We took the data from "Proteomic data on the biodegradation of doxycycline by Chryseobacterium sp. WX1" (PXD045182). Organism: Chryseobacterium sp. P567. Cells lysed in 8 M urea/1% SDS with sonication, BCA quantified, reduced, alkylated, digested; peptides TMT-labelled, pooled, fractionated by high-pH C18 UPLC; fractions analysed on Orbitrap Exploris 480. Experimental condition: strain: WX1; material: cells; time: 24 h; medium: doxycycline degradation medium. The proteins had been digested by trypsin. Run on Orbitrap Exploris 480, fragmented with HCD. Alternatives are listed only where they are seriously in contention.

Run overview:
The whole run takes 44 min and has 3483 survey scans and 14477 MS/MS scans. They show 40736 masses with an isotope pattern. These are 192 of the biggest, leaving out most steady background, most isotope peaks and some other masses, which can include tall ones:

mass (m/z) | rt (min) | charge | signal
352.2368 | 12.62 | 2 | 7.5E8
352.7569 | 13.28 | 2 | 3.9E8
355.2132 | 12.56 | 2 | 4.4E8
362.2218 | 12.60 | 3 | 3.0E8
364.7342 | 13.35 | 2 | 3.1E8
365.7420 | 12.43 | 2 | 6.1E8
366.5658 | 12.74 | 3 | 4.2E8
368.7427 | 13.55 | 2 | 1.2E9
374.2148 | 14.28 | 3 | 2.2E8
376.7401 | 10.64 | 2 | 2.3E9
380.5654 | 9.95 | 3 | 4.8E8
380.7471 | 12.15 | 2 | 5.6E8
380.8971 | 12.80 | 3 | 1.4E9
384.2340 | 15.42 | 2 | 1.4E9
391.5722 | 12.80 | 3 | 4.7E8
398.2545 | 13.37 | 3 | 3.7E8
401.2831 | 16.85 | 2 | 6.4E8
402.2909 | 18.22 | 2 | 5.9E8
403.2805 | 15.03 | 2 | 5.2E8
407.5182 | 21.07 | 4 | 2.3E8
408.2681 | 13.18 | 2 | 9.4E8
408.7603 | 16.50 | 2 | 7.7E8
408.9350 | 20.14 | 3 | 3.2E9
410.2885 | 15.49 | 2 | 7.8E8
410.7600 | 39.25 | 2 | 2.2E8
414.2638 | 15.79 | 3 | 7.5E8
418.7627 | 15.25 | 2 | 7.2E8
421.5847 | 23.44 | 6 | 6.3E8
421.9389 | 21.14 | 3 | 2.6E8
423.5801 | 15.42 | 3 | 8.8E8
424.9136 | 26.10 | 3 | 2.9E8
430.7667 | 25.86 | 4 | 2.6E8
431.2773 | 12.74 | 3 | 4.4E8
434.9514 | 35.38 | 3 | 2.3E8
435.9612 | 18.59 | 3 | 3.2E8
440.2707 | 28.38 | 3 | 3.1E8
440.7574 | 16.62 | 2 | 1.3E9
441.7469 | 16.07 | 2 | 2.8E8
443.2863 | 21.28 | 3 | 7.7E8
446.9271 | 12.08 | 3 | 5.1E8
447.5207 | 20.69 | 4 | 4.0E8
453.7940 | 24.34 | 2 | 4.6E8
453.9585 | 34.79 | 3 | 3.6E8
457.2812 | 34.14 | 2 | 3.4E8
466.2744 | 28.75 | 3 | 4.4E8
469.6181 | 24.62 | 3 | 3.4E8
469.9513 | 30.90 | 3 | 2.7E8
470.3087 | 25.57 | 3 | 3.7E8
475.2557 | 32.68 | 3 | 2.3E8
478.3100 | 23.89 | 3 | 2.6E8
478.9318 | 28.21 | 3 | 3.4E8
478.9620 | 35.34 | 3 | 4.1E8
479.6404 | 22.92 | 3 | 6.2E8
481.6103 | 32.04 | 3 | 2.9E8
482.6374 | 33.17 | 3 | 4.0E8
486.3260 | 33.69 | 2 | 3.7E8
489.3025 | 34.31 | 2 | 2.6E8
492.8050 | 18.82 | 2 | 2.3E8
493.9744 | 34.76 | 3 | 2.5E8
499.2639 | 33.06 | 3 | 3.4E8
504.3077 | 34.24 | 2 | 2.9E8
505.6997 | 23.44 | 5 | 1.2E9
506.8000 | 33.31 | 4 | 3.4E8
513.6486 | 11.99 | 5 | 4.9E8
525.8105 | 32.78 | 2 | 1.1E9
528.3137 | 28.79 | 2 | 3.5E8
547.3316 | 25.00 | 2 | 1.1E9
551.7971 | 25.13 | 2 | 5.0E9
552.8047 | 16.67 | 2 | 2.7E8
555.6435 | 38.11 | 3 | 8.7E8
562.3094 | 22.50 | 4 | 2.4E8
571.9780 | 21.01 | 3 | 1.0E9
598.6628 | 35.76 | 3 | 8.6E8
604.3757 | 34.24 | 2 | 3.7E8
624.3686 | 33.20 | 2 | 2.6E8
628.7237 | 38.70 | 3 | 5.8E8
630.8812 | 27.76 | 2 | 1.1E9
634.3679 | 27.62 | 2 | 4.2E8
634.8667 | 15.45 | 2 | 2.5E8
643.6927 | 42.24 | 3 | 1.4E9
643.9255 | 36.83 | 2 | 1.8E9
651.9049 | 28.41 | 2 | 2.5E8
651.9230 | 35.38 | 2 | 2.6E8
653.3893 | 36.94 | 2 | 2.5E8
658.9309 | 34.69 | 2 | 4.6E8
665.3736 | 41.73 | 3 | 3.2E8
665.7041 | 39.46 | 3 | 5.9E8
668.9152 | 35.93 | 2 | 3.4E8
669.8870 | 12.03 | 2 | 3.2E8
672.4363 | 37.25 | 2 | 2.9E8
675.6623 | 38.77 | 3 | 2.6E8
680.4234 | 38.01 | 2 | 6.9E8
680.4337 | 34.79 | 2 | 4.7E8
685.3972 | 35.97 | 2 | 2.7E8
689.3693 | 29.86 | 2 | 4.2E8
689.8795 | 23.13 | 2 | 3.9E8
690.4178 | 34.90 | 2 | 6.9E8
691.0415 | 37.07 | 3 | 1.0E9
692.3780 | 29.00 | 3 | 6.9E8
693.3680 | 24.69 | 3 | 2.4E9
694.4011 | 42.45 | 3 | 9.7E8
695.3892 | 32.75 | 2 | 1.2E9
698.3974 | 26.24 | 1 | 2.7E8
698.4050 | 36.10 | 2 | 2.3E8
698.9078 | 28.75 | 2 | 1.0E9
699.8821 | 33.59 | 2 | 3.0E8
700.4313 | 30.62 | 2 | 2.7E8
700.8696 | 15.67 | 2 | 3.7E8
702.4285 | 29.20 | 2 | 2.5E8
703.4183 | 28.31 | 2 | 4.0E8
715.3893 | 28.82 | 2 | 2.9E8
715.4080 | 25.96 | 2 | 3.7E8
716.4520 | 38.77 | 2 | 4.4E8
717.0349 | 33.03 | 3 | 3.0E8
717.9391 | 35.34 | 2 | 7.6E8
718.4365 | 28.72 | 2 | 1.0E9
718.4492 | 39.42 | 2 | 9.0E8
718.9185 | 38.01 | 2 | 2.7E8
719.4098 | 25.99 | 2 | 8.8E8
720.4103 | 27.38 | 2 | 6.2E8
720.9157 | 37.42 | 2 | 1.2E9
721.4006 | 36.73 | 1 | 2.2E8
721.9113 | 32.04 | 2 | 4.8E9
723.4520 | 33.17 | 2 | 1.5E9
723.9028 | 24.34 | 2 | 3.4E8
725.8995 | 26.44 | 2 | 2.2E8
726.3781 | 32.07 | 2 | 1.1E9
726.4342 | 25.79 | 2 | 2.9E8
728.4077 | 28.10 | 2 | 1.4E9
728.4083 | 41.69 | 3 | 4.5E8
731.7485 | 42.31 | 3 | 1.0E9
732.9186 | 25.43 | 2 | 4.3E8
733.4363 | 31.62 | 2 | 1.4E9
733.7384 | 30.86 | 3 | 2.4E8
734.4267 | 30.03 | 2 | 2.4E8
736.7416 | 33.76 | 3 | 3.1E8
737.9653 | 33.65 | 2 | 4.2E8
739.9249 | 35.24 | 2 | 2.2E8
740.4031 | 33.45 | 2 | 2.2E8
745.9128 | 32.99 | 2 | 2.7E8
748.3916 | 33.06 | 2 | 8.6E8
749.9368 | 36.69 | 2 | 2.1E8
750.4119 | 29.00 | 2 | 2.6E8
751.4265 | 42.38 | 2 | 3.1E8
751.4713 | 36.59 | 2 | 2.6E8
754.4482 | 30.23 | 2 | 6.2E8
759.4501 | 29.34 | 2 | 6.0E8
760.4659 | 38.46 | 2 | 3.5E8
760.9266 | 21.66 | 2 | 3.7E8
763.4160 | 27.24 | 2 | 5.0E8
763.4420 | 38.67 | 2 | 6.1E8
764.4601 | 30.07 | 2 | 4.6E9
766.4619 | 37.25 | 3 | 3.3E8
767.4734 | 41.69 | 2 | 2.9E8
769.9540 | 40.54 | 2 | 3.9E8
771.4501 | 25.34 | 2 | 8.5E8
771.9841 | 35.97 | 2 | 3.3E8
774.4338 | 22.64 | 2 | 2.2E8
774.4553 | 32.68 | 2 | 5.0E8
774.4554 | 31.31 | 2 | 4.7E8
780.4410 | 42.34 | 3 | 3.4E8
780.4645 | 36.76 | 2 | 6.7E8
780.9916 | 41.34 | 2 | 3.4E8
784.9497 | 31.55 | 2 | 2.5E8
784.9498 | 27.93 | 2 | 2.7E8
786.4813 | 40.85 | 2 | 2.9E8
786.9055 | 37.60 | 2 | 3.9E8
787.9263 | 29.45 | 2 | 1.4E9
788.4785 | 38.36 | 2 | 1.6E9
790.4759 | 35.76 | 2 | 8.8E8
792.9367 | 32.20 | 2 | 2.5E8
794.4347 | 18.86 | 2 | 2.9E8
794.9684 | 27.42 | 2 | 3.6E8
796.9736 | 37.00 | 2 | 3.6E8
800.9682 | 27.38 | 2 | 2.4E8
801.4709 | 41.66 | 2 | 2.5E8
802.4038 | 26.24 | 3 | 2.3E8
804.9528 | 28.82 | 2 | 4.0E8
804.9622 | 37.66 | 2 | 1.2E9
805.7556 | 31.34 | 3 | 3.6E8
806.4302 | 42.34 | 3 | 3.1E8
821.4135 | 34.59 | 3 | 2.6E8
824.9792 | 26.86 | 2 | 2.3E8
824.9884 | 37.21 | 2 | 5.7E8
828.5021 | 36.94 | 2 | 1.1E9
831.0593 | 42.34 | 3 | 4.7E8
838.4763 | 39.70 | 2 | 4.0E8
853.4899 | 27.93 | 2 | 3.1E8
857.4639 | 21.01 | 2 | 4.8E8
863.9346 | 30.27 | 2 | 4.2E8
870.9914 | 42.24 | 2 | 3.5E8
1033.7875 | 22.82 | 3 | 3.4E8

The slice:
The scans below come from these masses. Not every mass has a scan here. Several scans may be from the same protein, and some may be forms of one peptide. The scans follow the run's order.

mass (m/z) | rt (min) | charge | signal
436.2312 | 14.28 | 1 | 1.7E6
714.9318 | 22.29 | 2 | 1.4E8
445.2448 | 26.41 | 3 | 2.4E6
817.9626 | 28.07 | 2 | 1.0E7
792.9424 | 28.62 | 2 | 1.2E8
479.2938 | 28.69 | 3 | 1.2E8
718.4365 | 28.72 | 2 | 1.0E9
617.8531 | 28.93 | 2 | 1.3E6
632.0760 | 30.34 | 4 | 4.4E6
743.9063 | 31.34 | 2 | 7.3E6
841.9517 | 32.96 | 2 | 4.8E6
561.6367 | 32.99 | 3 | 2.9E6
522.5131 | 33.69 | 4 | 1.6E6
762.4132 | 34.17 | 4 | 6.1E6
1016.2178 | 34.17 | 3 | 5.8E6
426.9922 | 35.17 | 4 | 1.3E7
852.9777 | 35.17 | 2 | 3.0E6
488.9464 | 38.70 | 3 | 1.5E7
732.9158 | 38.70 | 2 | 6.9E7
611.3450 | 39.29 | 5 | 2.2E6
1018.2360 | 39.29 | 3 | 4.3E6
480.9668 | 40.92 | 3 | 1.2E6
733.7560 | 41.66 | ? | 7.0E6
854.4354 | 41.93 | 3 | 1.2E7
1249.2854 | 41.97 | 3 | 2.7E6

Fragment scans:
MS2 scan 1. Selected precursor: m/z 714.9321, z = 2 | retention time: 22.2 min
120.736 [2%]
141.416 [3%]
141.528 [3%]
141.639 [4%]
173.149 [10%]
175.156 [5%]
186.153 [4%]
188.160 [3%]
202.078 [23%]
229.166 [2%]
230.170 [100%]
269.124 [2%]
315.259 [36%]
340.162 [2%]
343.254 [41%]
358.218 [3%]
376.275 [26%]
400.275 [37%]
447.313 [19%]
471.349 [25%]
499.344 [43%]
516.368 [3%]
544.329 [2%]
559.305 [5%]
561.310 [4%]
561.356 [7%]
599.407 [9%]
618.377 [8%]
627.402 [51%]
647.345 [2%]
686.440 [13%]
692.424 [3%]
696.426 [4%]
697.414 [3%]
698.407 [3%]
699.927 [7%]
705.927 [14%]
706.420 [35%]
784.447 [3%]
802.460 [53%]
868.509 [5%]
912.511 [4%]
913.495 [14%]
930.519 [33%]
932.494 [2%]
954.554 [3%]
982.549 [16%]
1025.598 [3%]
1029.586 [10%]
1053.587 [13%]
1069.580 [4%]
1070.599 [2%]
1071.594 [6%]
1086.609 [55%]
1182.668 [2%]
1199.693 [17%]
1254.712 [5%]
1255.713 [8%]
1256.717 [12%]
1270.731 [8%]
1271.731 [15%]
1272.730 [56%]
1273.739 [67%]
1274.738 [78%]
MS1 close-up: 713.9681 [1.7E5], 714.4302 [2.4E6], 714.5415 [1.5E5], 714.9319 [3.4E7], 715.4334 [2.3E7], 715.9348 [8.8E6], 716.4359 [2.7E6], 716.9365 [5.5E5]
Peaks accounted for:
376.275 → y1+ +K(+229.16)
447.313 → y2+ +A
561.356 → y3+ +N
618.377 → y4+ +G
358.218 → y5++ +P
802.460 → y6+ +S
930.519 → y7+ +Q
1029.586 → y8+ +V
1086.609 → y9+ +G
343.254 → b1+ +(+229.16)-I
400.275 → b2+ +G
499.344 → b3+ +V
627.402 → b4+ +Q
868.509 → b7+ +SPG
982.549 → b8+ +N
1053.587 → b9+ +A
544.329 → y3-NH3+
698.407 → y5-NH3+
784.447 → y6-H2O+
912.511 → y7-H2O+
913.495 → y7-NH3+
1069.580 → y9-NH3+
696.426 → b5-H2O+
697.414 → b5-NH3+
315.259 → a1+
471.349 → a3+
599.407 → a4+
954.554 → a8+
1025.598 → a9+
705.927 → prec-H2O++
706.420 → prec-NH3++
269.124 → int(PGN)
340.162 → int(PGNA)
230.170 → intact tag
Assignment: (+229.16)-IGVQSPGNAK(+229.16)
How sure: 99%
Protein: TonB-dependent siderophore receptor (EU348_19685, A0A411DSC4, Chryseobacterium indologenes)

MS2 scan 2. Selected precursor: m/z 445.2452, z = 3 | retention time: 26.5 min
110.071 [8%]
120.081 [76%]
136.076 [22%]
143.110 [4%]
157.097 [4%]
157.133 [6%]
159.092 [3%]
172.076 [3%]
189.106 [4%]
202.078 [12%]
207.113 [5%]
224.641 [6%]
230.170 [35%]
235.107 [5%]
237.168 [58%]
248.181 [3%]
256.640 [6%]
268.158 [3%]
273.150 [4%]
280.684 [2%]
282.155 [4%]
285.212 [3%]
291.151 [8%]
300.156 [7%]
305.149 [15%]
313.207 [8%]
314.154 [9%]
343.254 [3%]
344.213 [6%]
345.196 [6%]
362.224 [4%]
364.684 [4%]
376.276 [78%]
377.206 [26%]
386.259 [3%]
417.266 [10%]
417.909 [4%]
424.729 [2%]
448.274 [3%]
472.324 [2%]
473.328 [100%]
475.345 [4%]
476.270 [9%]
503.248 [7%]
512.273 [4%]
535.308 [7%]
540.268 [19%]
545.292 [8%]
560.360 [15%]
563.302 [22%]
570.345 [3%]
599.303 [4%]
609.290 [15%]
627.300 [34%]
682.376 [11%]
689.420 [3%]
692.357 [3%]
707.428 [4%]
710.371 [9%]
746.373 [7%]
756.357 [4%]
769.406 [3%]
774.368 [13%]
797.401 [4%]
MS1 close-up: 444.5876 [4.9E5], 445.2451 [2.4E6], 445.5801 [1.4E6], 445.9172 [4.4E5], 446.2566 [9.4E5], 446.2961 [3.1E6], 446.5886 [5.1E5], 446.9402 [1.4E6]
Peaks accounted for:
376.276 → y1+ +K(+229.16)
473.328 → y2+ +P
237.168 → y2++
560.360 → y3+ +S
280.684 → y3++
707.428 → y4+ +F
377.206 → b1+ +(+229.16)-M(+15.99)
540.268 → b2+ +Y
627.300 → b3+ +S
774.368 → b4+ +F
689.420 → y4-H2O+
476.270 → b2-CH4SO+
563.302 → b3-CH4SO+
609.290 → b3-H2O+
710.371 → b4-CH4SO+
756.357 → b4-H2O+
797.401 → b5-CH4SO+
512.273 → a2+
599.303 → a3+
746.373 → a4+
207.113 → int(SF-CO)
235.107 → int(SF)
120.081 → imm. F
136.076 → imm. Y
230.170 → intact tag
Assignment: (+229.16)-M(+15.99)YSFSPK(+229.16)
How sure: 99%
Protein: Quinol:cytochrome C oxidoreductase (EG352_15710, A0A1Z3W6J5, Chryseobacterium indologenes)

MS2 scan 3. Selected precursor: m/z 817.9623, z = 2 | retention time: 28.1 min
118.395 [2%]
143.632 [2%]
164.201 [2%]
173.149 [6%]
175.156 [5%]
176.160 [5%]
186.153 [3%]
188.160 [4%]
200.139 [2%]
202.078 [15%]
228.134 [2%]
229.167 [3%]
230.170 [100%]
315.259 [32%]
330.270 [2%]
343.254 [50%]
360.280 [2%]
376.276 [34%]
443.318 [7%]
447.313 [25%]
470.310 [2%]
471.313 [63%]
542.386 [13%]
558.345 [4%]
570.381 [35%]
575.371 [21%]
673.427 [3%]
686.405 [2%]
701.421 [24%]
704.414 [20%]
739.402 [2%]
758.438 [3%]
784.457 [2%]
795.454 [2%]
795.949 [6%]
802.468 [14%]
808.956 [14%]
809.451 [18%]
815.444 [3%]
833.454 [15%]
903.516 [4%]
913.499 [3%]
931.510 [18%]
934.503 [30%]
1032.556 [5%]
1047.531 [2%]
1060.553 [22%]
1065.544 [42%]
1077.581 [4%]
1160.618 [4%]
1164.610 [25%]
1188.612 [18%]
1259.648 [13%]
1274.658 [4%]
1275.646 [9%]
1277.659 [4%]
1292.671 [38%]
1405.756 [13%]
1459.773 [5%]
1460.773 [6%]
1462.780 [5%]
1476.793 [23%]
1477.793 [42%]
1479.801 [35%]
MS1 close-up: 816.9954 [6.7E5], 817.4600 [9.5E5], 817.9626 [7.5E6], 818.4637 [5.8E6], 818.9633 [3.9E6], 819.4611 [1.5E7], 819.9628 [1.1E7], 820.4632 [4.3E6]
Peaks accounted for:
376.276 → y1+ +K(+229.16)
447.313 → y2+ +A
575.371 → y3+ +Q
704.414 → y4+ +E
833.454 → y5+ +E
934.503 → y6+ +T
1065.544 → y7+ +M
1164.610 → y8+ +V
1292.671 → y9+ +Q
343.254 → b1+ +(+229.16)-I
471.313 → b2+ +Q
570.381 → b3+ +V
701.421 → b4+ +M
802.468 → b5+ +T
931.510 → b6+ +E
1060.553 → b7+ +E
1188.612 → b8+ +Q
1259.648 → b9+ +A
558.345 → y3-NH3+
686.405 → y4-H2O+
815.444 → y5-H2O+
1047.531 → y7-H2O+
1274.658 → y9-H2O+
1275.646 → y9-NH3+
784.457 → b5-H2O+
913.499 → b6-H2O+
315.259 → a1+
443.318 → a2+
542.386 → a3+
673.427 → a4+
903.516 → a6+
1032.556 → a7+
1160.618 → a8+
808.956 → prec-H2O++
809.451 → prec-NH3++
200.139 → int(QV-CO)
228.134 → int(QV)
230.170 → intact tag
Assignment: (+229.16)-IQVMTEEQAK(+229.16)
How sure: 99%
Protein: Catalase (EU348_13065, A0A411DP06, Chryseobacterium indologenes)

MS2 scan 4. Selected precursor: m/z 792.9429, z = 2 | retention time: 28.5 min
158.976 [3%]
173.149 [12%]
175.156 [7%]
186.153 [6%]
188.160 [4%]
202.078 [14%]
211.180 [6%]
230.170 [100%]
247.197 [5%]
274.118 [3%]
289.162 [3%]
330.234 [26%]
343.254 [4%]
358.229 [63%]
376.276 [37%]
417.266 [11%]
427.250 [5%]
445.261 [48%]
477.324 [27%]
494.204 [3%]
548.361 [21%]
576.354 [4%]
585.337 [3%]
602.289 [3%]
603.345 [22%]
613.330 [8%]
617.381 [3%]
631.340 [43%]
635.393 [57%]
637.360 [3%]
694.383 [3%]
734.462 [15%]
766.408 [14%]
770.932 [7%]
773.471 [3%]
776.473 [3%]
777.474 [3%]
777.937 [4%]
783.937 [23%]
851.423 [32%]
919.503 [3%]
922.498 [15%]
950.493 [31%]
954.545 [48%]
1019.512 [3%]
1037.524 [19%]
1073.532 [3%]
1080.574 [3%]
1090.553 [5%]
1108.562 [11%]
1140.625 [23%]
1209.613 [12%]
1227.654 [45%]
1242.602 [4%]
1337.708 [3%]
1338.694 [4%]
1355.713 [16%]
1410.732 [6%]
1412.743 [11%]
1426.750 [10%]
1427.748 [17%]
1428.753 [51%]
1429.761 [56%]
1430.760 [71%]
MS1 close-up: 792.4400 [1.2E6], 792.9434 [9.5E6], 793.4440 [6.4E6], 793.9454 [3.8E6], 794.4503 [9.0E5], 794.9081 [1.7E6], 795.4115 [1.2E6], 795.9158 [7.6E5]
Peaks accounted for:
376.276 → y1+ +K(+229.16)
477.324 → y2+ +T
548.361 → y3+ +A
635.393 → y4+ +S
734.462 → y5+ +V
954.545 → y7+ +YG
1140.625 → y8+ +W
1227.654 → y9+ +S
358.229 → b1+ +(+229.16)-Q
445.261 → b2+ +S
631.340 → b3+ +W
851.423 → b5+ +YG
950.493 → b6+ +V
1037.524 → b7+ +S
1108.562 → b8+ +A
1209.613 → b9+ +T
617.381 → y4-H2O+
773.471 → y6-H2O+
427.250 → b2-H2O+
613.330 → b3-H2O+
1019.512 → b7-H2O+
1090.553 → b8-H2O+
330.234 → a1+
417.266 → a2+
603.345 → a3+
922.498 → a6+
1080.574 → a8+
783.937 → prec-H2O++
274.118 → int(SW)
494.204 → int(SWYG)
230.170 → intact tag
Assignment: (+229.16)-QSWYGVSATK(+229.16)
How sure: 99%
Protein: TonB-dependent siderophore receptor (EU348_19685, A0A411DSC4, Chryseobacterium indologenes)

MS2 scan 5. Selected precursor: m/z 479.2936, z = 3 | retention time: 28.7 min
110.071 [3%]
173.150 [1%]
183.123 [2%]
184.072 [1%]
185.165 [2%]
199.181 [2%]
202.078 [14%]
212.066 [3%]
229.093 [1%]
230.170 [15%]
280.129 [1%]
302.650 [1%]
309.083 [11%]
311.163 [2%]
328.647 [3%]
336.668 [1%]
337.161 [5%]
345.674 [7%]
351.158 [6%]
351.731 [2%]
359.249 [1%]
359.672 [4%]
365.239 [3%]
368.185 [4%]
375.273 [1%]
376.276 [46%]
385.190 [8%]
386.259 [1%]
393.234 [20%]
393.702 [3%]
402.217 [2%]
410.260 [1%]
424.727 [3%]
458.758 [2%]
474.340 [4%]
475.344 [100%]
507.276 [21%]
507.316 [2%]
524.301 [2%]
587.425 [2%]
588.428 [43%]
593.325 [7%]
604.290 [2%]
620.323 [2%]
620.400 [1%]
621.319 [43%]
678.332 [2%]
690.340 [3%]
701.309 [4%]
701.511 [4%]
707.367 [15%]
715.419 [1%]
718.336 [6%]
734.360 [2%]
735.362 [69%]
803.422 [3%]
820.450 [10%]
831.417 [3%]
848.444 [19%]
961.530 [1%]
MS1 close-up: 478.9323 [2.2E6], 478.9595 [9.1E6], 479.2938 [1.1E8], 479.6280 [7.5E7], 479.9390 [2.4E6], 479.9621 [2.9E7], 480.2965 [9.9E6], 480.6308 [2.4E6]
Peaks accounted for:
376.276 → y1+ +K(+229.16)
475.344 → y2+ +V
588.428 → y3+ +I
701.511 → y4+ +L
393.234 → b1+ +(+229.16)-Y
507.276 → b2+ +N
621.319 → b3+ +N
735.362 → b4+ +N
848.444 → b5+ +L
961.530 → b6+ +I
359.249 → y1-NH3+
604.290 → b3-NH3+
718.336 → b4-NH3+
831.417 → b5-NH3+
365.239 → a1+
593.325 → a3+
707.367 → a4+
820.450 → a5+
229.093 → int(NN)
230.170 → intact tag
Assignment: (+229.16)-YNNNLIVK(+229.16)
How sure: 99%
Protein: BON domain-containing protein (EU348_04810, A0A411DJK4, Chryseobacterium indologenes)

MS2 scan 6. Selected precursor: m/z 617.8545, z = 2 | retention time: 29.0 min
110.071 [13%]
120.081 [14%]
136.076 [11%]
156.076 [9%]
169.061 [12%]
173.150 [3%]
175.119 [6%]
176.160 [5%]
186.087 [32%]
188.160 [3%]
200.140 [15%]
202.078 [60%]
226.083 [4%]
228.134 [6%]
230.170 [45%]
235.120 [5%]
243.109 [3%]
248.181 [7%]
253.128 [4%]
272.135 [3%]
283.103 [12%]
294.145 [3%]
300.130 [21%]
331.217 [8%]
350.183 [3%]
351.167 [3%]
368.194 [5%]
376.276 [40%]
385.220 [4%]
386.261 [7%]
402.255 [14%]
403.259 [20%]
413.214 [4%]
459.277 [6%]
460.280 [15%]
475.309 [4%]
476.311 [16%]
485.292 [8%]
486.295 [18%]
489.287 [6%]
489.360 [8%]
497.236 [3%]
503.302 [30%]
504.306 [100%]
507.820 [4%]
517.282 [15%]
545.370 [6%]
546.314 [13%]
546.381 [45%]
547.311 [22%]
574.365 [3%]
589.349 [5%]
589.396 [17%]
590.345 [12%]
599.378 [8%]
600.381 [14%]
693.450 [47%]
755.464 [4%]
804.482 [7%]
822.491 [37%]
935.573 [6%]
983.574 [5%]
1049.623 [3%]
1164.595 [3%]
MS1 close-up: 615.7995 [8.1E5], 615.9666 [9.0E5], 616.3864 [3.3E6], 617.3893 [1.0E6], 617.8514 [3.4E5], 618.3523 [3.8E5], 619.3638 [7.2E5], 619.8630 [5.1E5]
Peaks accounted for:
376.276 → y1+ +K(+229.16)
489.360 → y2+ +L
546.381 → y3+ +G
693.450 → y4+ +F
822.491 → y5+ +E
935.573 → y6+ +I
1049.623 → y7+ +N
186.087 → b2+ +GQ
300.130 → b3+ +N
413.214 → b4+ +I
804.482 → y5-H2O+
169.061 → b2-NH3+
283.103 → b3-NH3+
272.135 → a3+
385.220 → a4+
120.081 → imm. F
230.170 → intact tag
Assignment: GQNIEFGLK(+229.16)
How sure: 99%
Protein: TonB-dependent siderophore receptor (EU348_19685, A0A411DSC4, Chryseobacterium indologenes)

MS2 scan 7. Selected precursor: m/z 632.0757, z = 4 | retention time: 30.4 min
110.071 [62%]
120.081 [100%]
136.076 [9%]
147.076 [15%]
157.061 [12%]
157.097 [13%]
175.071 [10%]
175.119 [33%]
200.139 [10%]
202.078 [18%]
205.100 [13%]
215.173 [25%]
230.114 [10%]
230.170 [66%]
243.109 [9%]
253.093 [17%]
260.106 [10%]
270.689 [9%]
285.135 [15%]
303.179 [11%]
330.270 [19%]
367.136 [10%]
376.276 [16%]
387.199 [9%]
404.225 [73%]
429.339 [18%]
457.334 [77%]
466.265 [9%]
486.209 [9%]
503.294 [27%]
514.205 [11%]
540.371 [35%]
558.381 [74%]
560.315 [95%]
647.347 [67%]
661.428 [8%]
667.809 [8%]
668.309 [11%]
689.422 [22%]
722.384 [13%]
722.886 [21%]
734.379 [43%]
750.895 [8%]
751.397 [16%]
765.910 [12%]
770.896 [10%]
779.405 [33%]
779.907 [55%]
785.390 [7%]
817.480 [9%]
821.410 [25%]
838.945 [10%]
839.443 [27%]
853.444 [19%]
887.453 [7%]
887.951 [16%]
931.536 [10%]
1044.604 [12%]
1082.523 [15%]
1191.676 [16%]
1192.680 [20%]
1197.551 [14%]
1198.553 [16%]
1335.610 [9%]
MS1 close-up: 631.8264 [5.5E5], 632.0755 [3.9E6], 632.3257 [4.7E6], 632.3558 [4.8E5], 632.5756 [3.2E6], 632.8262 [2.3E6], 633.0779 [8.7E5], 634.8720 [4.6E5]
Peaks accounted for:
175.119 → y1+ +R
303.179 → y2+ +Q
404.225 → y3+ +T
503.294 → y4+ +V
560.315 → y5+ +G
647.347 → y6+ +S
734.379 → y7+ +S
821.410 → y8+ +S
1082.523 → y11+ +GGF
1197.551 → y12+ +D
667.809 → y13++ +H
457.334 → b2+ +K(+229.16)V
558.381 → b3+ +T
689.422 → b4+ +M
817.480 → b5+ +Q
466.265 → b6++ +N
1044.604 → b7+ +L
1191.676 → b8+ +F
722.384 → b10++ +HD
750.895 → b11++ +G
779.405 → b12++ +G
387.199 → y3-NH3+
540.371 → b3-H2O+
270.689 → b3-H2O++
770.896 → b12-NH3++
887.453 → b14-H2O++
887.951 → b14-NH3++
330.270 → a1+
429.339 → a2+
661.428 → a4+
147.076 → int(SS-CO)
157.061 → int(SS-H2O)
157.097 → int(GV)
175.071 → int(SS)
230.114 → int(TQ)
243.109 → int(QN)
253.093 → int(HD)
260.106 → int(MQ)
285.135 → int(FH)
367.136 → int(HDGG)
110.071 → imm. H
120.081 → imm. F
230.170 → intact tag
668.309 → y13++ M+1
722.886 → b10++ M+1
779.907 → b12++ M+1
1192.680 → b8+ M+1
1198.553 → y12+ M+1
Assignment: K(+229.16)VTMQNLFHDGGFSSSGVTQR
How sure: 99%
Protein: Enoyl-[acyl-carrier-protein] reductase [NADH] (CRDW_03280, A0A1N7KKF4, Chryseobacterium gambrini)

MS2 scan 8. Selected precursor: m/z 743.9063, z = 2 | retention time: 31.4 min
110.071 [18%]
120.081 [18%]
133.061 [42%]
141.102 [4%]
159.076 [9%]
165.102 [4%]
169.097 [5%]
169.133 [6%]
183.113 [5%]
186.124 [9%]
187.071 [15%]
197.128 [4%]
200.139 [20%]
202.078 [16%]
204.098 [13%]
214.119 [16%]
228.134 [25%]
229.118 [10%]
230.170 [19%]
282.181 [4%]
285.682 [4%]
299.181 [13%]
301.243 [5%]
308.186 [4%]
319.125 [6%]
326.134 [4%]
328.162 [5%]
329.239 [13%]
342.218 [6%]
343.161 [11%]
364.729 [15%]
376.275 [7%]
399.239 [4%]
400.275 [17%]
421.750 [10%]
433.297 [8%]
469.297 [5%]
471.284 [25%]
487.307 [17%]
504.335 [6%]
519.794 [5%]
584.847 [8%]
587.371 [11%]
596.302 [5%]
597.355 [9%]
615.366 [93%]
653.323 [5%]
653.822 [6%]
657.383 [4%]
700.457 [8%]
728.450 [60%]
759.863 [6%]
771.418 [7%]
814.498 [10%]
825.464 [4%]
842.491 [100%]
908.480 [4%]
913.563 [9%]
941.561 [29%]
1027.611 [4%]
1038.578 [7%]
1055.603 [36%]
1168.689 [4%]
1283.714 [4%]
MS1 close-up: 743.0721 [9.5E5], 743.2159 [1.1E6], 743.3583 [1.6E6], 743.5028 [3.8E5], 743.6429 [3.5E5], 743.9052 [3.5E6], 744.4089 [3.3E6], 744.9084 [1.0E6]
Peaks accounted for:
133.061 → y1+ +N
204.098 → y2+ +A
319.125 → y3+ +D
329.239 → b1+ +(+229.16)-V
400.275 → b2+ +A
487.307 → b3+ +S
615.366 → b4+ +Q
728.450 → b5+ +L
842.491 → b6+ +N
941.561 → b7+ +V
1055.603 → b8+ +N
1168.689 → b9+ +I
1283.714 → b10+ +D
187.071 → y2-NH3+
469.297 → b3-H2O+
597.355 → b4-H2O+
825.464 → b6-NH3+
1038.578 → b8-NH3+
301.243 → a1+
587.371 → a4+
700.457 → a5+
814.498 → a6+
913.563 → a7+
1027.611 → a8+
159.076 → int(AS)
186.124 → int(NV-CO)
200.139 → int(LN-CO)
214.119 → int(NV)
228.134 → int(LN)
229.118 → int(ID)
328.162 → int(NVN)
343.161 → int(NID)
230.170 → intact tag
Assignment: (+229.16)-VASQLNVNIDAN
How sure: 99%
Protein: Catalase (EU348_13065, A0A411DP06, Chryseobacterium indologenes)

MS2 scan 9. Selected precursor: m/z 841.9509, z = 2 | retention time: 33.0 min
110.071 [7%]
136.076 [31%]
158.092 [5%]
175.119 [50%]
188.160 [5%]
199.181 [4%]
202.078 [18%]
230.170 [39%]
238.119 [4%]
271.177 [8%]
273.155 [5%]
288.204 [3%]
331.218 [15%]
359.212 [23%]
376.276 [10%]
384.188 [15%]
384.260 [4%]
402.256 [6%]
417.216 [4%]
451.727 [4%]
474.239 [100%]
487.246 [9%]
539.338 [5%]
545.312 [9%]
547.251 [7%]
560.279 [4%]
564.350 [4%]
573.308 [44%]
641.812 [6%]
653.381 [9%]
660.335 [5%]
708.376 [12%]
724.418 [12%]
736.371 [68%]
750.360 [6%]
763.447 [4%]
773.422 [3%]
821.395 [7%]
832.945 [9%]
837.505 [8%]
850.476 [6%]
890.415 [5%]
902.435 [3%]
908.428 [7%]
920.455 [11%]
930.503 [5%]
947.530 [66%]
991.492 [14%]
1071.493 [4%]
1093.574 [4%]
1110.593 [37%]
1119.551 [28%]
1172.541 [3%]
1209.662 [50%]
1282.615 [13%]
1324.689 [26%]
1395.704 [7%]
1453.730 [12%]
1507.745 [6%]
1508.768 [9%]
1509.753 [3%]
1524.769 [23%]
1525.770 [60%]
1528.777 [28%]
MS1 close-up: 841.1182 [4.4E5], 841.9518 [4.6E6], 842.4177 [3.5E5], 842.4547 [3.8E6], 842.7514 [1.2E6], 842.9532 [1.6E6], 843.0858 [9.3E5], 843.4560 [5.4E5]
Peaks accounted for:
175.119 → y1+ +R
288.204 → y2+ +I
564.350 → y4+ +YL
763.447 → y6+ +AQ
850.476 → y7+ +S
947.530 → y8+ +P
1110.593 → y9+ +Y
1209.662 → y10+ +V
1324.689 → y11+ +D
359.212 → b1+ +(+229.16)-E
474.239 → b2+ +D
573.308 → b3+ +V
736.371 → b4+ +Y
920.455 → b6+ +PS
991.492 → b7+ +A
1119.551 → b8+ +Q
1282.615 → b9+ +Y
1395.704 → b10+ +L
158.092 → y1-NH3+
271.177 → y2-NH3+
384.260 → y3-NH3+
930.503 → y8-NH3+
1093.574 → y9-NH3+
331.218 → a1+
545.312 → a3+
708.376 → a4+
832.945 → prec-H2O++
384.188 → int(PSAQ)
547.251 → int(PSAQY)
660.335 → int(PSAQYL)
136.076 → imm. Y
230.170 → intact tag
Assignment: (+229.16)-EDVYPSAQYLIR
How sure: 99%
Protein: tRNA (Adenosine(37)-N6)-threonylcarbamoyltransferase complex dimerization subunit type 1 TsaB (tsaB, A0A411DS37, Chryseobacterium indologenes)
Probable second peptide in the scan: (+229.16)-DNYQASYTC(+57.02)DQIIANYK(+229.16) (3+), giving y1+ 376.276, y2+ 539.338, y3+ 653.381, y4+ 724.418, b4+ 750.360, b5+ 821.395, y5+ 837.505, b6+ 908.428, b7+ 1071.493, b8+ 1172.541

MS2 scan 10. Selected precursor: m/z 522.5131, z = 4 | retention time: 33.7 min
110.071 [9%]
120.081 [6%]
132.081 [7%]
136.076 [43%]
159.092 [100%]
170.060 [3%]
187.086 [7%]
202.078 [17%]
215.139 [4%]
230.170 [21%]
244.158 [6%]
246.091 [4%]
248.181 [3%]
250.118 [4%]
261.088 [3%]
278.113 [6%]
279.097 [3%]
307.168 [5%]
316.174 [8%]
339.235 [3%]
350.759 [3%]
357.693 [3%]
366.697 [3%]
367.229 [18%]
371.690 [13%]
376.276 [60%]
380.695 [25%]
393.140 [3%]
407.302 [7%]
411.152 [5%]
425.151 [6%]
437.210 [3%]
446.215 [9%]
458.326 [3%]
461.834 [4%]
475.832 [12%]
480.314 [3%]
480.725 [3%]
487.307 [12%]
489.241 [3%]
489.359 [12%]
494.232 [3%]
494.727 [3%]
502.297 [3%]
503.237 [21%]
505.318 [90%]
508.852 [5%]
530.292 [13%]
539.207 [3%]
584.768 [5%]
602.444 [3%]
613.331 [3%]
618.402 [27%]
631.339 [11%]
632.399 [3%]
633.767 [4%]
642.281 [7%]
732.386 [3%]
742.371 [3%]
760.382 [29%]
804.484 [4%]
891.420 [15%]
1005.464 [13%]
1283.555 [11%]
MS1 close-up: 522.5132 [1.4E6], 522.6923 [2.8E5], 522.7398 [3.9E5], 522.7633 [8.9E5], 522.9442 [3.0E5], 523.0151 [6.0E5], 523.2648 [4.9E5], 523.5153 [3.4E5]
Peaks accounted for:
376.276 → y1+ +K(+229.16)
505.318 → y2+ +E
618.402 → y3+ +L
804.484 → y4+ +W
367.229 → b1+ +(+229.16)-H
530.292 → b2+ +Y
631.339 → b3+ +T
316.174 → b3++
760.382 → b4+ +E
380.695 → b4++
891.420 → b5+ +M
446.215 → b5++
1005.464 → b6+ +N
503.237 → b6++
584.768 → b7++ +Y
1283.555 → b8+ +D
642.281 → b8++
487.307 → y2-H2O+
244.158 → y2-H2O++
613.331 → b3-H2O+
307.168 → b3-H2O++
742.371 → b4-H2O+
371.690 → b4-H2O++
437.210 → b5-H2O++
494.232 → b6-H2O++
494.727 → b6-NH3++
633.767 → b8-NH3++
339.235 → a1+
502.297 → a2+
732.386 → a4+
246.091 → int(MN)
250.118 → int(NY-CO)
261.088 → int(EM)
278.113 → int(NY)
279.097 → int(YD)
393.140 → int(NYD)
110.071 → imm. H
136.076 → imm. Y
159.092 → imm. W
230.170 → intact tag
Assignment: (+229.16)-HYTEMNYDWLEK(+229.16)
How sure: 99%
Protein: Enoyl-[acyl-carrier-protein] reductase [NADH] (CRDW_03280, A0A1N7KKF4, Chryseobacterium gambrini)

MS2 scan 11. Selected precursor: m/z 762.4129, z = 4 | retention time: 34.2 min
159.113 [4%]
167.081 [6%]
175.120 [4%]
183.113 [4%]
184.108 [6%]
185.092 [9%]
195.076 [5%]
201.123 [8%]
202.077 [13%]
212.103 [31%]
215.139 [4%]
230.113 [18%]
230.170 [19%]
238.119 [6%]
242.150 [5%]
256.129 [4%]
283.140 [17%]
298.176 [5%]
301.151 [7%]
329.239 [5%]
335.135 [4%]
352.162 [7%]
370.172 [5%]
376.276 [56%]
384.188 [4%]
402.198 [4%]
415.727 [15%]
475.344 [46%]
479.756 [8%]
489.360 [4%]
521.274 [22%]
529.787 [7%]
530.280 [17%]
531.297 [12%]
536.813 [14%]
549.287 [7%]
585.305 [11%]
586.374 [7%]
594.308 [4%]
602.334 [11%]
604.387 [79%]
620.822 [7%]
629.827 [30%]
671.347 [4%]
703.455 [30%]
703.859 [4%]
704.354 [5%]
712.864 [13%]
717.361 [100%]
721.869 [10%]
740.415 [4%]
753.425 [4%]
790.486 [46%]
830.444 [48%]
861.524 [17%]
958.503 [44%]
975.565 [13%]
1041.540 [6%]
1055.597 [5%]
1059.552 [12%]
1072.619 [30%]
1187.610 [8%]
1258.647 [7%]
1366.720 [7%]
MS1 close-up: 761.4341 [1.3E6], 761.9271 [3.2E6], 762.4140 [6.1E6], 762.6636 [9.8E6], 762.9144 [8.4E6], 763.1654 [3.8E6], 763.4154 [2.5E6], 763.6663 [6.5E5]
Peaks accounted for:
376.276 → y1+ +K(+229.16)
475.344 → y2+ +V
604.387 → y3+ +E
703.455 → y4+ +V
790.486 → y5+ +S
861.524 → y6+ +A
975.565 → y7+ +N
1072.619 → y8+ +P
536.813 → y8++
329.239 → b1+ +(+229.16)-V
531.297 → b3+ +SD
602.334 → b4+ +A
717.361 → b5+ +D
830.444 → b6+ +L
958.503 → b7+ +Q
1059.552 → b8+ +T
1187.610 → b9+ +Q
1258.647 → b10+ +A
586.374 → y3-H2O+
1055.597 → y8-NH3+
1041.540 → b8-H2O+
183.113 → int(VT-H2O)
184.108 → int(NP-CO)
201.123 → int(VT)
212.103 → int(NP)
215.139 → int(TI)
230.113 → int(QT)
242.150 → int(LQ)
283.140 → int(PNA)
301.151 → int(TQA)
370.172 → int(PNAS)
402.198 → int(TQAT)
230.170 → intact tag
Assignment: (+229.16)-VSDADLQTQATTIVTSNPNASVEVK(+229.16)
How sure: 99%
Protein: BON domain-containing protein (EU348_04810, A0A411DJK4, Chryseobacterium indologenes)

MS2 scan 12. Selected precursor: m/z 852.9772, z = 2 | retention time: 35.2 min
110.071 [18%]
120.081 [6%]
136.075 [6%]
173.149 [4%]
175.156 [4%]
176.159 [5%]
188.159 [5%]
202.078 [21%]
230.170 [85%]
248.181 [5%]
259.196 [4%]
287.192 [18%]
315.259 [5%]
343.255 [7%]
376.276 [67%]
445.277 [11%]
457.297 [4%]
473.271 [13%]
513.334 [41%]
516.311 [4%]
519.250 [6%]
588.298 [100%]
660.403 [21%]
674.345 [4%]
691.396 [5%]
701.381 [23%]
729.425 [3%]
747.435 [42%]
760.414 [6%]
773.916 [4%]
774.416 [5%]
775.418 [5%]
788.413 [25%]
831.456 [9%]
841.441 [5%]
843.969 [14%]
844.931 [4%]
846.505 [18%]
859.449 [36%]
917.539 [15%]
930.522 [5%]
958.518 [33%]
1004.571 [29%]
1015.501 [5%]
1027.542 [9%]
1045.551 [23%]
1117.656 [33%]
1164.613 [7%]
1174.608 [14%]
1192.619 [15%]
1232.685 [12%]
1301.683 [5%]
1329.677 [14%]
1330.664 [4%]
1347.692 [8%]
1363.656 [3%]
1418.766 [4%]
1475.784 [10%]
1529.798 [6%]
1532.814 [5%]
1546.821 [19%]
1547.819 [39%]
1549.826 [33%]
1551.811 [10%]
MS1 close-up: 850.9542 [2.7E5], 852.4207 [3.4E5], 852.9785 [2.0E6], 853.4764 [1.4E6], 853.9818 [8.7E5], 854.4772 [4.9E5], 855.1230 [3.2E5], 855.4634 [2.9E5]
Peaks accounted for:
376.276 → y1+ +K(+229.16)
513.334 → y2+ +H
660.403 → y3+ +F
747.435 → y4+ +S
846.505 → y5+ +V
917.539 → y6+ +A
1004.571 → y7+ +S
1117.656 → y8+ +I
1232.685 → y9+ +D
1418.766 → y10+ +W
287.192 → b1+ +(+229.16)-G
473.271 → b2+ +W
588.298 → b3+ +D
701.381 → b4+ +I
788.413 → b5+ +S
859.449 → b6+ +A
958.518 → b7+ +V
1045.551 → b8+ +S
1192.619 → b9+ +F
1329.677 → b10+ +H
729.425 → y4-H2O+
841.441 → b6-H2O+
1027.542 → b8-H2O+
1174.608 → b9-H2O+
259.196 → a1+
445.277 → a2+
760.414 → a5+
831.456 → a6+
930.522 → a7+
1301.683 → a10+
843.969 → prec-H2O++
110.071 → imm. H
120.081 → imm. F
230.170 → intact tag
Assignment: (+229.16)-GWDISAVSFHK(+229.16)
How sure: 99%
Protein: Enoyl-[acyl-carrier-protein] reductase [NADH] (CRDW_03280, A0A1N7KKF4, Chryseobacterium gambrini)

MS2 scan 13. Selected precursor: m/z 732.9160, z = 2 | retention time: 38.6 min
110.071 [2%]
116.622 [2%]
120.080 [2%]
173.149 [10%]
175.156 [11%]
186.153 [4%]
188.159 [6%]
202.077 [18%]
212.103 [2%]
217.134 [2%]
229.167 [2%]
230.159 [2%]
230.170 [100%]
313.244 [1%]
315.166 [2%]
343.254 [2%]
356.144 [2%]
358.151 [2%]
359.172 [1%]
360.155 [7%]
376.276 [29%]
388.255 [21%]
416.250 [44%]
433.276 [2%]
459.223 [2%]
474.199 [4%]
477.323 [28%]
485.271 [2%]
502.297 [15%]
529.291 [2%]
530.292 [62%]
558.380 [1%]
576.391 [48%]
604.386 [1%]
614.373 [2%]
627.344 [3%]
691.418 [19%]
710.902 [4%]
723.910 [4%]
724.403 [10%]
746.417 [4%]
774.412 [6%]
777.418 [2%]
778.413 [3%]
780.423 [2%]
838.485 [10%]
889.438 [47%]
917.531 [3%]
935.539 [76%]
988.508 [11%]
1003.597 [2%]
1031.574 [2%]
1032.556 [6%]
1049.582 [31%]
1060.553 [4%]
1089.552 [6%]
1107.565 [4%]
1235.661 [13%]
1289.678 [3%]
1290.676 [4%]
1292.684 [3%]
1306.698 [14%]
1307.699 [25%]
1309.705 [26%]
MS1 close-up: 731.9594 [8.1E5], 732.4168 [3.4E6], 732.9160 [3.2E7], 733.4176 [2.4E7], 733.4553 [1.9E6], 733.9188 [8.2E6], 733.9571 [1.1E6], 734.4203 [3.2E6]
Peaks accounted for:
376.276 → y1+ +K(+229.16)
477.323 → y2+ +T
576.391 → y3+ +V
691.418 → y4+ +D
838.485 → y5+ +F
935.539 → y6+ +P
1049.582 → y7+ +N
416.250 → b1+ +(+229.16)-W
530.292 → b2+ +N
627.344 → b3+ +P
774.412 → b4+ +F
889.438 → b5+ +D
988.508 → b6+ +V
1089.552 → b7+ +T
558.380 → y3-H2O+
917.531 → y6-H2O+
1031.574 → y7-H2O+
1032.556 → y7-NH3+
388.255 → a1+
502.297 → a2+
746.417 → a4+
723.910 → prec-H2O++
724.403 → prec-NH3++
212.103 → int(NP)
359.172 → int(NPF)
360.155 → int(PFD)
459.223 → int(PFDV)
474.199 → int(NPFD)
120.080 → imm. F
230.170 → intact tag
Assignment: (+229.16)-WNPFDVTK(+229.16)
How sure: 99%
Protein: Catalase (EU348_13065, A0A411DP06, Chryseobacterium indologenes)

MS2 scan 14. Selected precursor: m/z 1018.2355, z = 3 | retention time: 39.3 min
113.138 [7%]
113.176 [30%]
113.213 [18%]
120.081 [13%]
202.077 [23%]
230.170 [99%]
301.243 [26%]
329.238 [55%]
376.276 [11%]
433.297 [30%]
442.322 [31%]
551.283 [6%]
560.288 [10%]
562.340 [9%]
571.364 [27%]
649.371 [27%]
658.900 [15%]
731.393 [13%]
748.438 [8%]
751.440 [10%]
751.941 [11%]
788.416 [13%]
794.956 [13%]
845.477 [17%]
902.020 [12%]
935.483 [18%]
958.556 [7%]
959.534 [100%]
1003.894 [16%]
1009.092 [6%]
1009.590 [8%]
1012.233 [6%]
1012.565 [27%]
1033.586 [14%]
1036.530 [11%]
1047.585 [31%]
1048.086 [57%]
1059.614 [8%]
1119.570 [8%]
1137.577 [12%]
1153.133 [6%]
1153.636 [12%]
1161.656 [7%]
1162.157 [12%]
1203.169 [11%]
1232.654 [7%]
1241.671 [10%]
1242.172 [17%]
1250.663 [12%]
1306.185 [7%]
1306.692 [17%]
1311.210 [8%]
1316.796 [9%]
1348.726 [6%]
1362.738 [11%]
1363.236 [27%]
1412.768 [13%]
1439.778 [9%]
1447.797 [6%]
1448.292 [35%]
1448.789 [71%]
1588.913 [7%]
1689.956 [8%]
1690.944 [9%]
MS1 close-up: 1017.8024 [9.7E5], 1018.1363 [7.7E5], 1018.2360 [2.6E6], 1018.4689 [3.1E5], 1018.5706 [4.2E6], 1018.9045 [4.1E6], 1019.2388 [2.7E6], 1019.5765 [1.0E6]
Peaks accounted for:
376.276 → y1+ +K(+229.16)
433.297 → y2+ +G
562.340 → y3+ +E
649.371 → y4+ +S
748.438 → y5+ +V
959.534 → y7+ +PN
1316.796 → y8+ +K(+229.16)
658.900 → y8++
751.440 → y10++ +GQ
1588.913 → y11+ +S
794.956 → y11++
1689.956 → y12+ +T
845.477 → y12++
902.020 → y13++ +L
958.556 → y14++ +I
1009.092 → y15++ +T
1059.614 → y16++ +T
1161.656 → y18++ +GF
1241.671 → y19++ +C(+57.02)
1306.185 → y20++ +E
1362.738 → y21++ +I
329.238 → b1+ +(+229.16)-V
442.322 → b2+ +I
571.364 → b3+ +E
731.393 → b4+ +C(+57.02)
788.416 → b5+ +G
935.483 → b6+ +F
1036.530 → b7+ +T
1137.577 → b8+ +T
1250.663 → b9+ +I
1047.585 → b15++
1153.133 → b17++ +PN
1119.570 → b8-H2O+
1232.654 → b9-H2O+
301.243 → a1+
1012.233 → prec-H2O+++
1012.565 → prec-NH3+++
120.081 → imm. F
230.170 → intact tag
751.941 → y10++ M+1
1009.590 → y15++ M+1
1048.086 → b15++ M+1
1153.636 → b17++ M+1
1162.157 → y18++ M+1
1242.172 → y19++ M+1
1306.692 → y20++ M+1
1363.236 → y21++ M+1
Assignment: (+229.16)-VIEC(+57.02)GFTTILTSGQK(+229.16)PNVSEGK(+229.16)
How sure: 99%
Protein: PF03932 family protein CutC (cutC, A0AAJ1R371, Chryseobacterium gambrini)

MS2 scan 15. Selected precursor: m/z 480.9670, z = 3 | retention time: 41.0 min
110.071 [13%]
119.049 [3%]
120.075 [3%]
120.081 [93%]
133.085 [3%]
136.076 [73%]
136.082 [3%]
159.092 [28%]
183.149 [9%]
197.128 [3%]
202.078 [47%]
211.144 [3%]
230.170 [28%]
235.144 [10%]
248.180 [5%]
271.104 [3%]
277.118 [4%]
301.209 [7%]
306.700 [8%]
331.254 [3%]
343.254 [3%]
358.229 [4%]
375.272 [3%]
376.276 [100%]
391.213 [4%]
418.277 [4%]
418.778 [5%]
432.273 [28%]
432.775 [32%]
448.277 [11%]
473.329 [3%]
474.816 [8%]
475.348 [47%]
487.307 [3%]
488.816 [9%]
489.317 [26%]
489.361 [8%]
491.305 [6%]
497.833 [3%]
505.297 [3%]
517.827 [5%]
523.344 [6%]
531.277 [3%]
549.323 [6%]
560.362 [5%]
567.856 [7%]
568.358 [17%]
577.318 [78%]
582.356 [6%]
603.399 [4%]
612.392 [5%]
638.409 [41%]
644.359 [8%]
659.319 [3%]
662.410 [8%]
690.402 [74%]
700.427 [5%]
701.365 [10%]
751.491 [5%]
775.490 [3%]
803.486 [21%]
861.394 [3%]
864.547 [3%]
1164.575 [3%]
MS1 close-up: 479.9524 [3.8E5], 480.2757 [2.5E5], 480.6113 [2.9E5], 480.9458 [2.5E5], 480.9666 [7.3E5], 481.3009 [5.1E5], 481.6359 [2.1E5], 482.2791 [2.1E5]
Peaks accounted for:
376.276 → y1+ +K(+229.16)
475.348 → y2+ +V
638.409 → y3+ +Y
751.491 → y4+ +I
301.209 → b1+ +(+229.16)-A
448.277 → b2+ +F
577.318 → b3+ +E
690.402 → b4+ +L
803.486 → b5+ +I
549.323 → a3+
662.410 → a4+
775.490 → a5+
277.118 → int(FE)
120.081 → imm. F
136.076 → imm. Y
230.170 → intact tag
Assignment: (+229.16)-AFELIYVK(+229.16)
How sure: 95%
Protein: TetR/AcrR family transcriptional regulator (EU348_10665, A0A411DMV1, Chryseobacterium indologenes)

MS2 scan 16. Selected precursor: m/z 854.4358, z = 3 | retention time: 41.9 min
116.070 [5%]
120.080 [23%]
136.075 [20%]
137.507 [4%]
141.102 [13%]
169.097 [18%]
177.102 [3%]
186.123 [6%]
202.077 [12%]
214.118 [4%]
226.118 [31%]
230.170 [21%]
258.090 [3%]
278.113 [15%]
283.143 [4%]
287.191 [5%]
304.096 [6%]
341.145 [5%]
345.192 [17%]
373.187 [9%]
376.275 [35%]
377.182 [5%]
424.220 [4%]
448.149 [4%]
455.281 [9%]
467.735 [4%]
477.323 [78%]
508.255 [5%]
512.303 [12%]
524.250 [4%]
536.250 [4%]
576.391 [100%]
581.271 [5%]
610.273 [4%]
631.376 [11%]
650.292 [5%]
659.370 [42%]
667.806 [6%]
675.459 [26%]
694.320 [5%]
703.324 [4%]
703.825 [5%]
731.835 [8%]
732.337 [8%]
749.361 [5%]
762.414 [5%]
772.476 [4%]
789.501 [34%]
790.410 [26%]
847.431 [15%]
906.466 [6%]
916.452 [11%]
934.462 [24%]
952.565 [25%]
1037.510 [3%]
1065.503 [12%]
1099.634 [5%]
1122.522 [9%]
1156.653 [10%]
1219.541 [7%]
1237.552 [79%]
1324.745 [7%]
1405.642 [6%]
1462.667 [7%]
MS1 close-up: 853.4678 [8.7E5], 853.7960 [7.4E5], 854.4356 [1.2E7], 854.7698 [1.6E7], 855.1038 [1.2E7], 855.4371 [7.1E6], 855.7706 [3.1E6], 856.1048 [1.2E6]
Peaks accounted for:
376.275 → y1+ +K(+229.16)
477.323 → y2+ +T
576.391 → y3+ +V
675.459 → y4+ +V
789.501 → y5+ +N
952.565 → y6+ +Y
1099.634 → y7+ +F
1156.653 → y8+ +G
1324.745 → y10+ +PA
287.191 → b1+ +(+229.16)-G
455.281 → b3+ +PA
512.303 → b4+ +G
659.370 → b5+ +F
790.410 → b6+ +M
847.431 → b7+ +G
934.462 → b8+ +S
1065.503 → b9+ +M
1122.522 → b10+ +G
1237.552 → b11+ +D
1405.642 → b13+ +PA
1462.667 → b14+ +G
772.476 → y5-NH3+
916.452 → b8-H2O+
1219.541 → b11-H2O+
631.376 → a5+
762.414 → a6+
906.466 → a8+
1037.510 → a9+
141.102 → int(PA-CO)
169.097 → int(PA)
186.123 → int(NV-CO)
214.118 → int(NV)
226.118 → int(PAG)
278.113 → int(YN)
304.096 → int(MGD)
341.145 → int(GDPA)
373.187 → int(PAGF)
377.182 → int(YNV)
524.250 → int(FYNV)
536.250 → int(PAGFY)
650.292 → int(PAGFYN)
120.080 → imm. F
136.075 → imm. Y
230.170 → intact tag
Assignment: (+229.16)-GPAGFMGSMGDPAGFYNVVTK(+229.16)
How sure: 99%
Protein: TonB-dependent siderophore receptor (EU348_19685, A0A411DSC4, Chryseobacterium indologenes)

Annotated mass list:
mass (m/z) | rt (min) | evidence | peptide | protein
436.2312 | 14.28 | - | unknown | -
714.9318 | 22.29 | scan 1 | (+229.16)-IGVQSPGNAK(+229.16) | TonB-dependent siderophore receptor (A0A411DSC4)
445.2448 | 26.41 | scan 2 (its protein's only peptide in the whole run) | (+229.16)-M(+15.99)YSFSPK(+229.16) | Quinol:cytochrome C oxidoreductase (A0A1Z3W6J5) (rests on one peptide)
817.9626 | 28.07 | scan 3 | (+229.16)-IQVMTEEQAK(+229.16) | Catalase (A0A411DP06)
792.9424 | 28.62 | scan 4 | (+229.16)-QSWYGVSATK(+229.16) | TonB-dependent siderophore receptor (A0A411DSC4)
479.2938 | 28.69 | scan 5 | (+229.16)-YNNNLIVK(+229.16) | BON domain-containing protein (A0A411DJK4)
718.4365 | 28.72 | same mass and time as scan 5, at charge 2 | (+229.16)-YNNNLIVK(+229.16) | BON domain-containing protein (A0A411DJK4)
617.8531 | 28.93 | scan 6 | GQNIEFGLK(+229.16) | TonB-dependent siderophore receptor (A0A411DSC4)
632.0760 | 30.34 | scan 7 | K(+229.16)VTMQNLFHDGGFSSSGVTQR | Enoyl-[acyl-carrier-protein] reductase [NADH] (A0A1N7KKF4)
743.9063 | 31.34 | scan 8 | (+229.16)-VASQLNVNIDAN | Catalase (A0A411DP06)
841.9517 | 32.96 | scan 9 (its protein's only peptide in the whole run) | (+229.16)-EDVYPSAQYLIR | tsaB (rests on one peptide)
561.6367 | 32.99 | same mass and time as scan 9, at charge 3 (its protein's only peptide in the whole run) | (+229.16)-EDVYPSAQYLIR | tsaB (rests on one peptide)
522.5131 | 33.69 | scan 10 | (+229.16)-HYTEMNYDWLEK(+229.16) | Enoyl-[acyl-carrier-protein] reductase [NADH] (A0A1N7KKF4)
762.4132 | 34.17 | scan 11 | (+229.16)-VSDADLQTQATTIVTSNPNASVEVK(+229.16) | BON domain-containing protein (A0A411DJK4)
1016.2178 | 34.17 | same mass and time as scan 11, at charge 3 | (+229.16)-VSDADLQTQATTIVTSNPNASVEVK(+229.16) | BON domain-containing protein (A0A411DJK4)
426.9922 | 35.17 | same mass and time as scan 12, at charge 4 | (+229.16)-GWDISAVSFHK(+229.16) | Enoyl-[acyl-carrier-protein] reductase [NADH] (A0A1N7KKF4)
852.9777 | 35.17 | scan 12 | (+229.16)-GWDISAVSFHK(+229.16) | Enoyl-[acyl-carrier-protein] reductase [NADH] (A0A1N7KKF4)
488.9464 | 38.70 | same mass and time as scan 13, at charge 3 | (+229.16)-WNPFDVTK(+229.16) | Catalase (A0A411DP06)
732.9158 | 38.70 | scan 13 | (+229.16)-WNPFDVTK(+229.16) | Catalase (A0A411DP06)
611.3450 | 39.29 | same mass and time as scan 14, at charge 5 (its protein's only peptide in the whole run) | (+229.16)-VIEC(+57.02)GFTTILTSGQK(+229.16)PNVSEGK(+229.16) | cutC (rests on one peptide)
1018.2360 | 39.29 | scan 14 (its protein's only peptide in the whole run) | (+229.16)-VIEC(+57.02)GFTTILTSGQK(+229.16)PNVSEGK(+229.16) | cutC (rests on one peptide)
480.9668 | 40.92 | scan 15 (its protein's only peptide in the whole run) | (+229.16)-AFELIYVK(+229.16) | TetR/AcrR family transcriptional regulator (A0A411DMV1) (rests on one peptide)
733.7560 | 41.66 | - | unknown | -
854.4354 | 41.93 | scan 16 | (+229.16)-GPAGFMGSMGDPAGFYNVVTK(+229.16) | TonB-dependent siderophore receptor (A0A411DSC4)
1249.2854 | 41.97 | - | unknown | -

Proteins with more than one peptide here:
- Scans 1, 4, 6 and 16: 4 peptides of TonB-dependent siderophore receptor (EU348_19685, A0A411DSC4, Chryseobacterium indologenes). These scans cover residues 142-162, 514-522, 604-613 and 645-654 of its 718 residues.
- Scans 3, 8 and 13: 3 peptides of Catalase (EU348_13065, A0A411DP06, Chryseobacterium indologenes). These scans cover residues 260-269, 273-280 and 478-489 of its 495 residues.
- Scans 5 and 11: 2 peptides of BON domain-containing protein (EU348_04810, A0A411DJK4, Chryseobacterium indologenes). These scans cover residues 25-49 and 155-162 of its 162 residues.
- Scans 7, 10 and 12: 3 peptides of Enoyl-[acyl-carrier-protein] reductase [NADH] (CRDW_03280, A0A1N7KKF4, Chryseobacterium gambrini). These scans cover residues 105-127 and 241-261 of its 269 residues.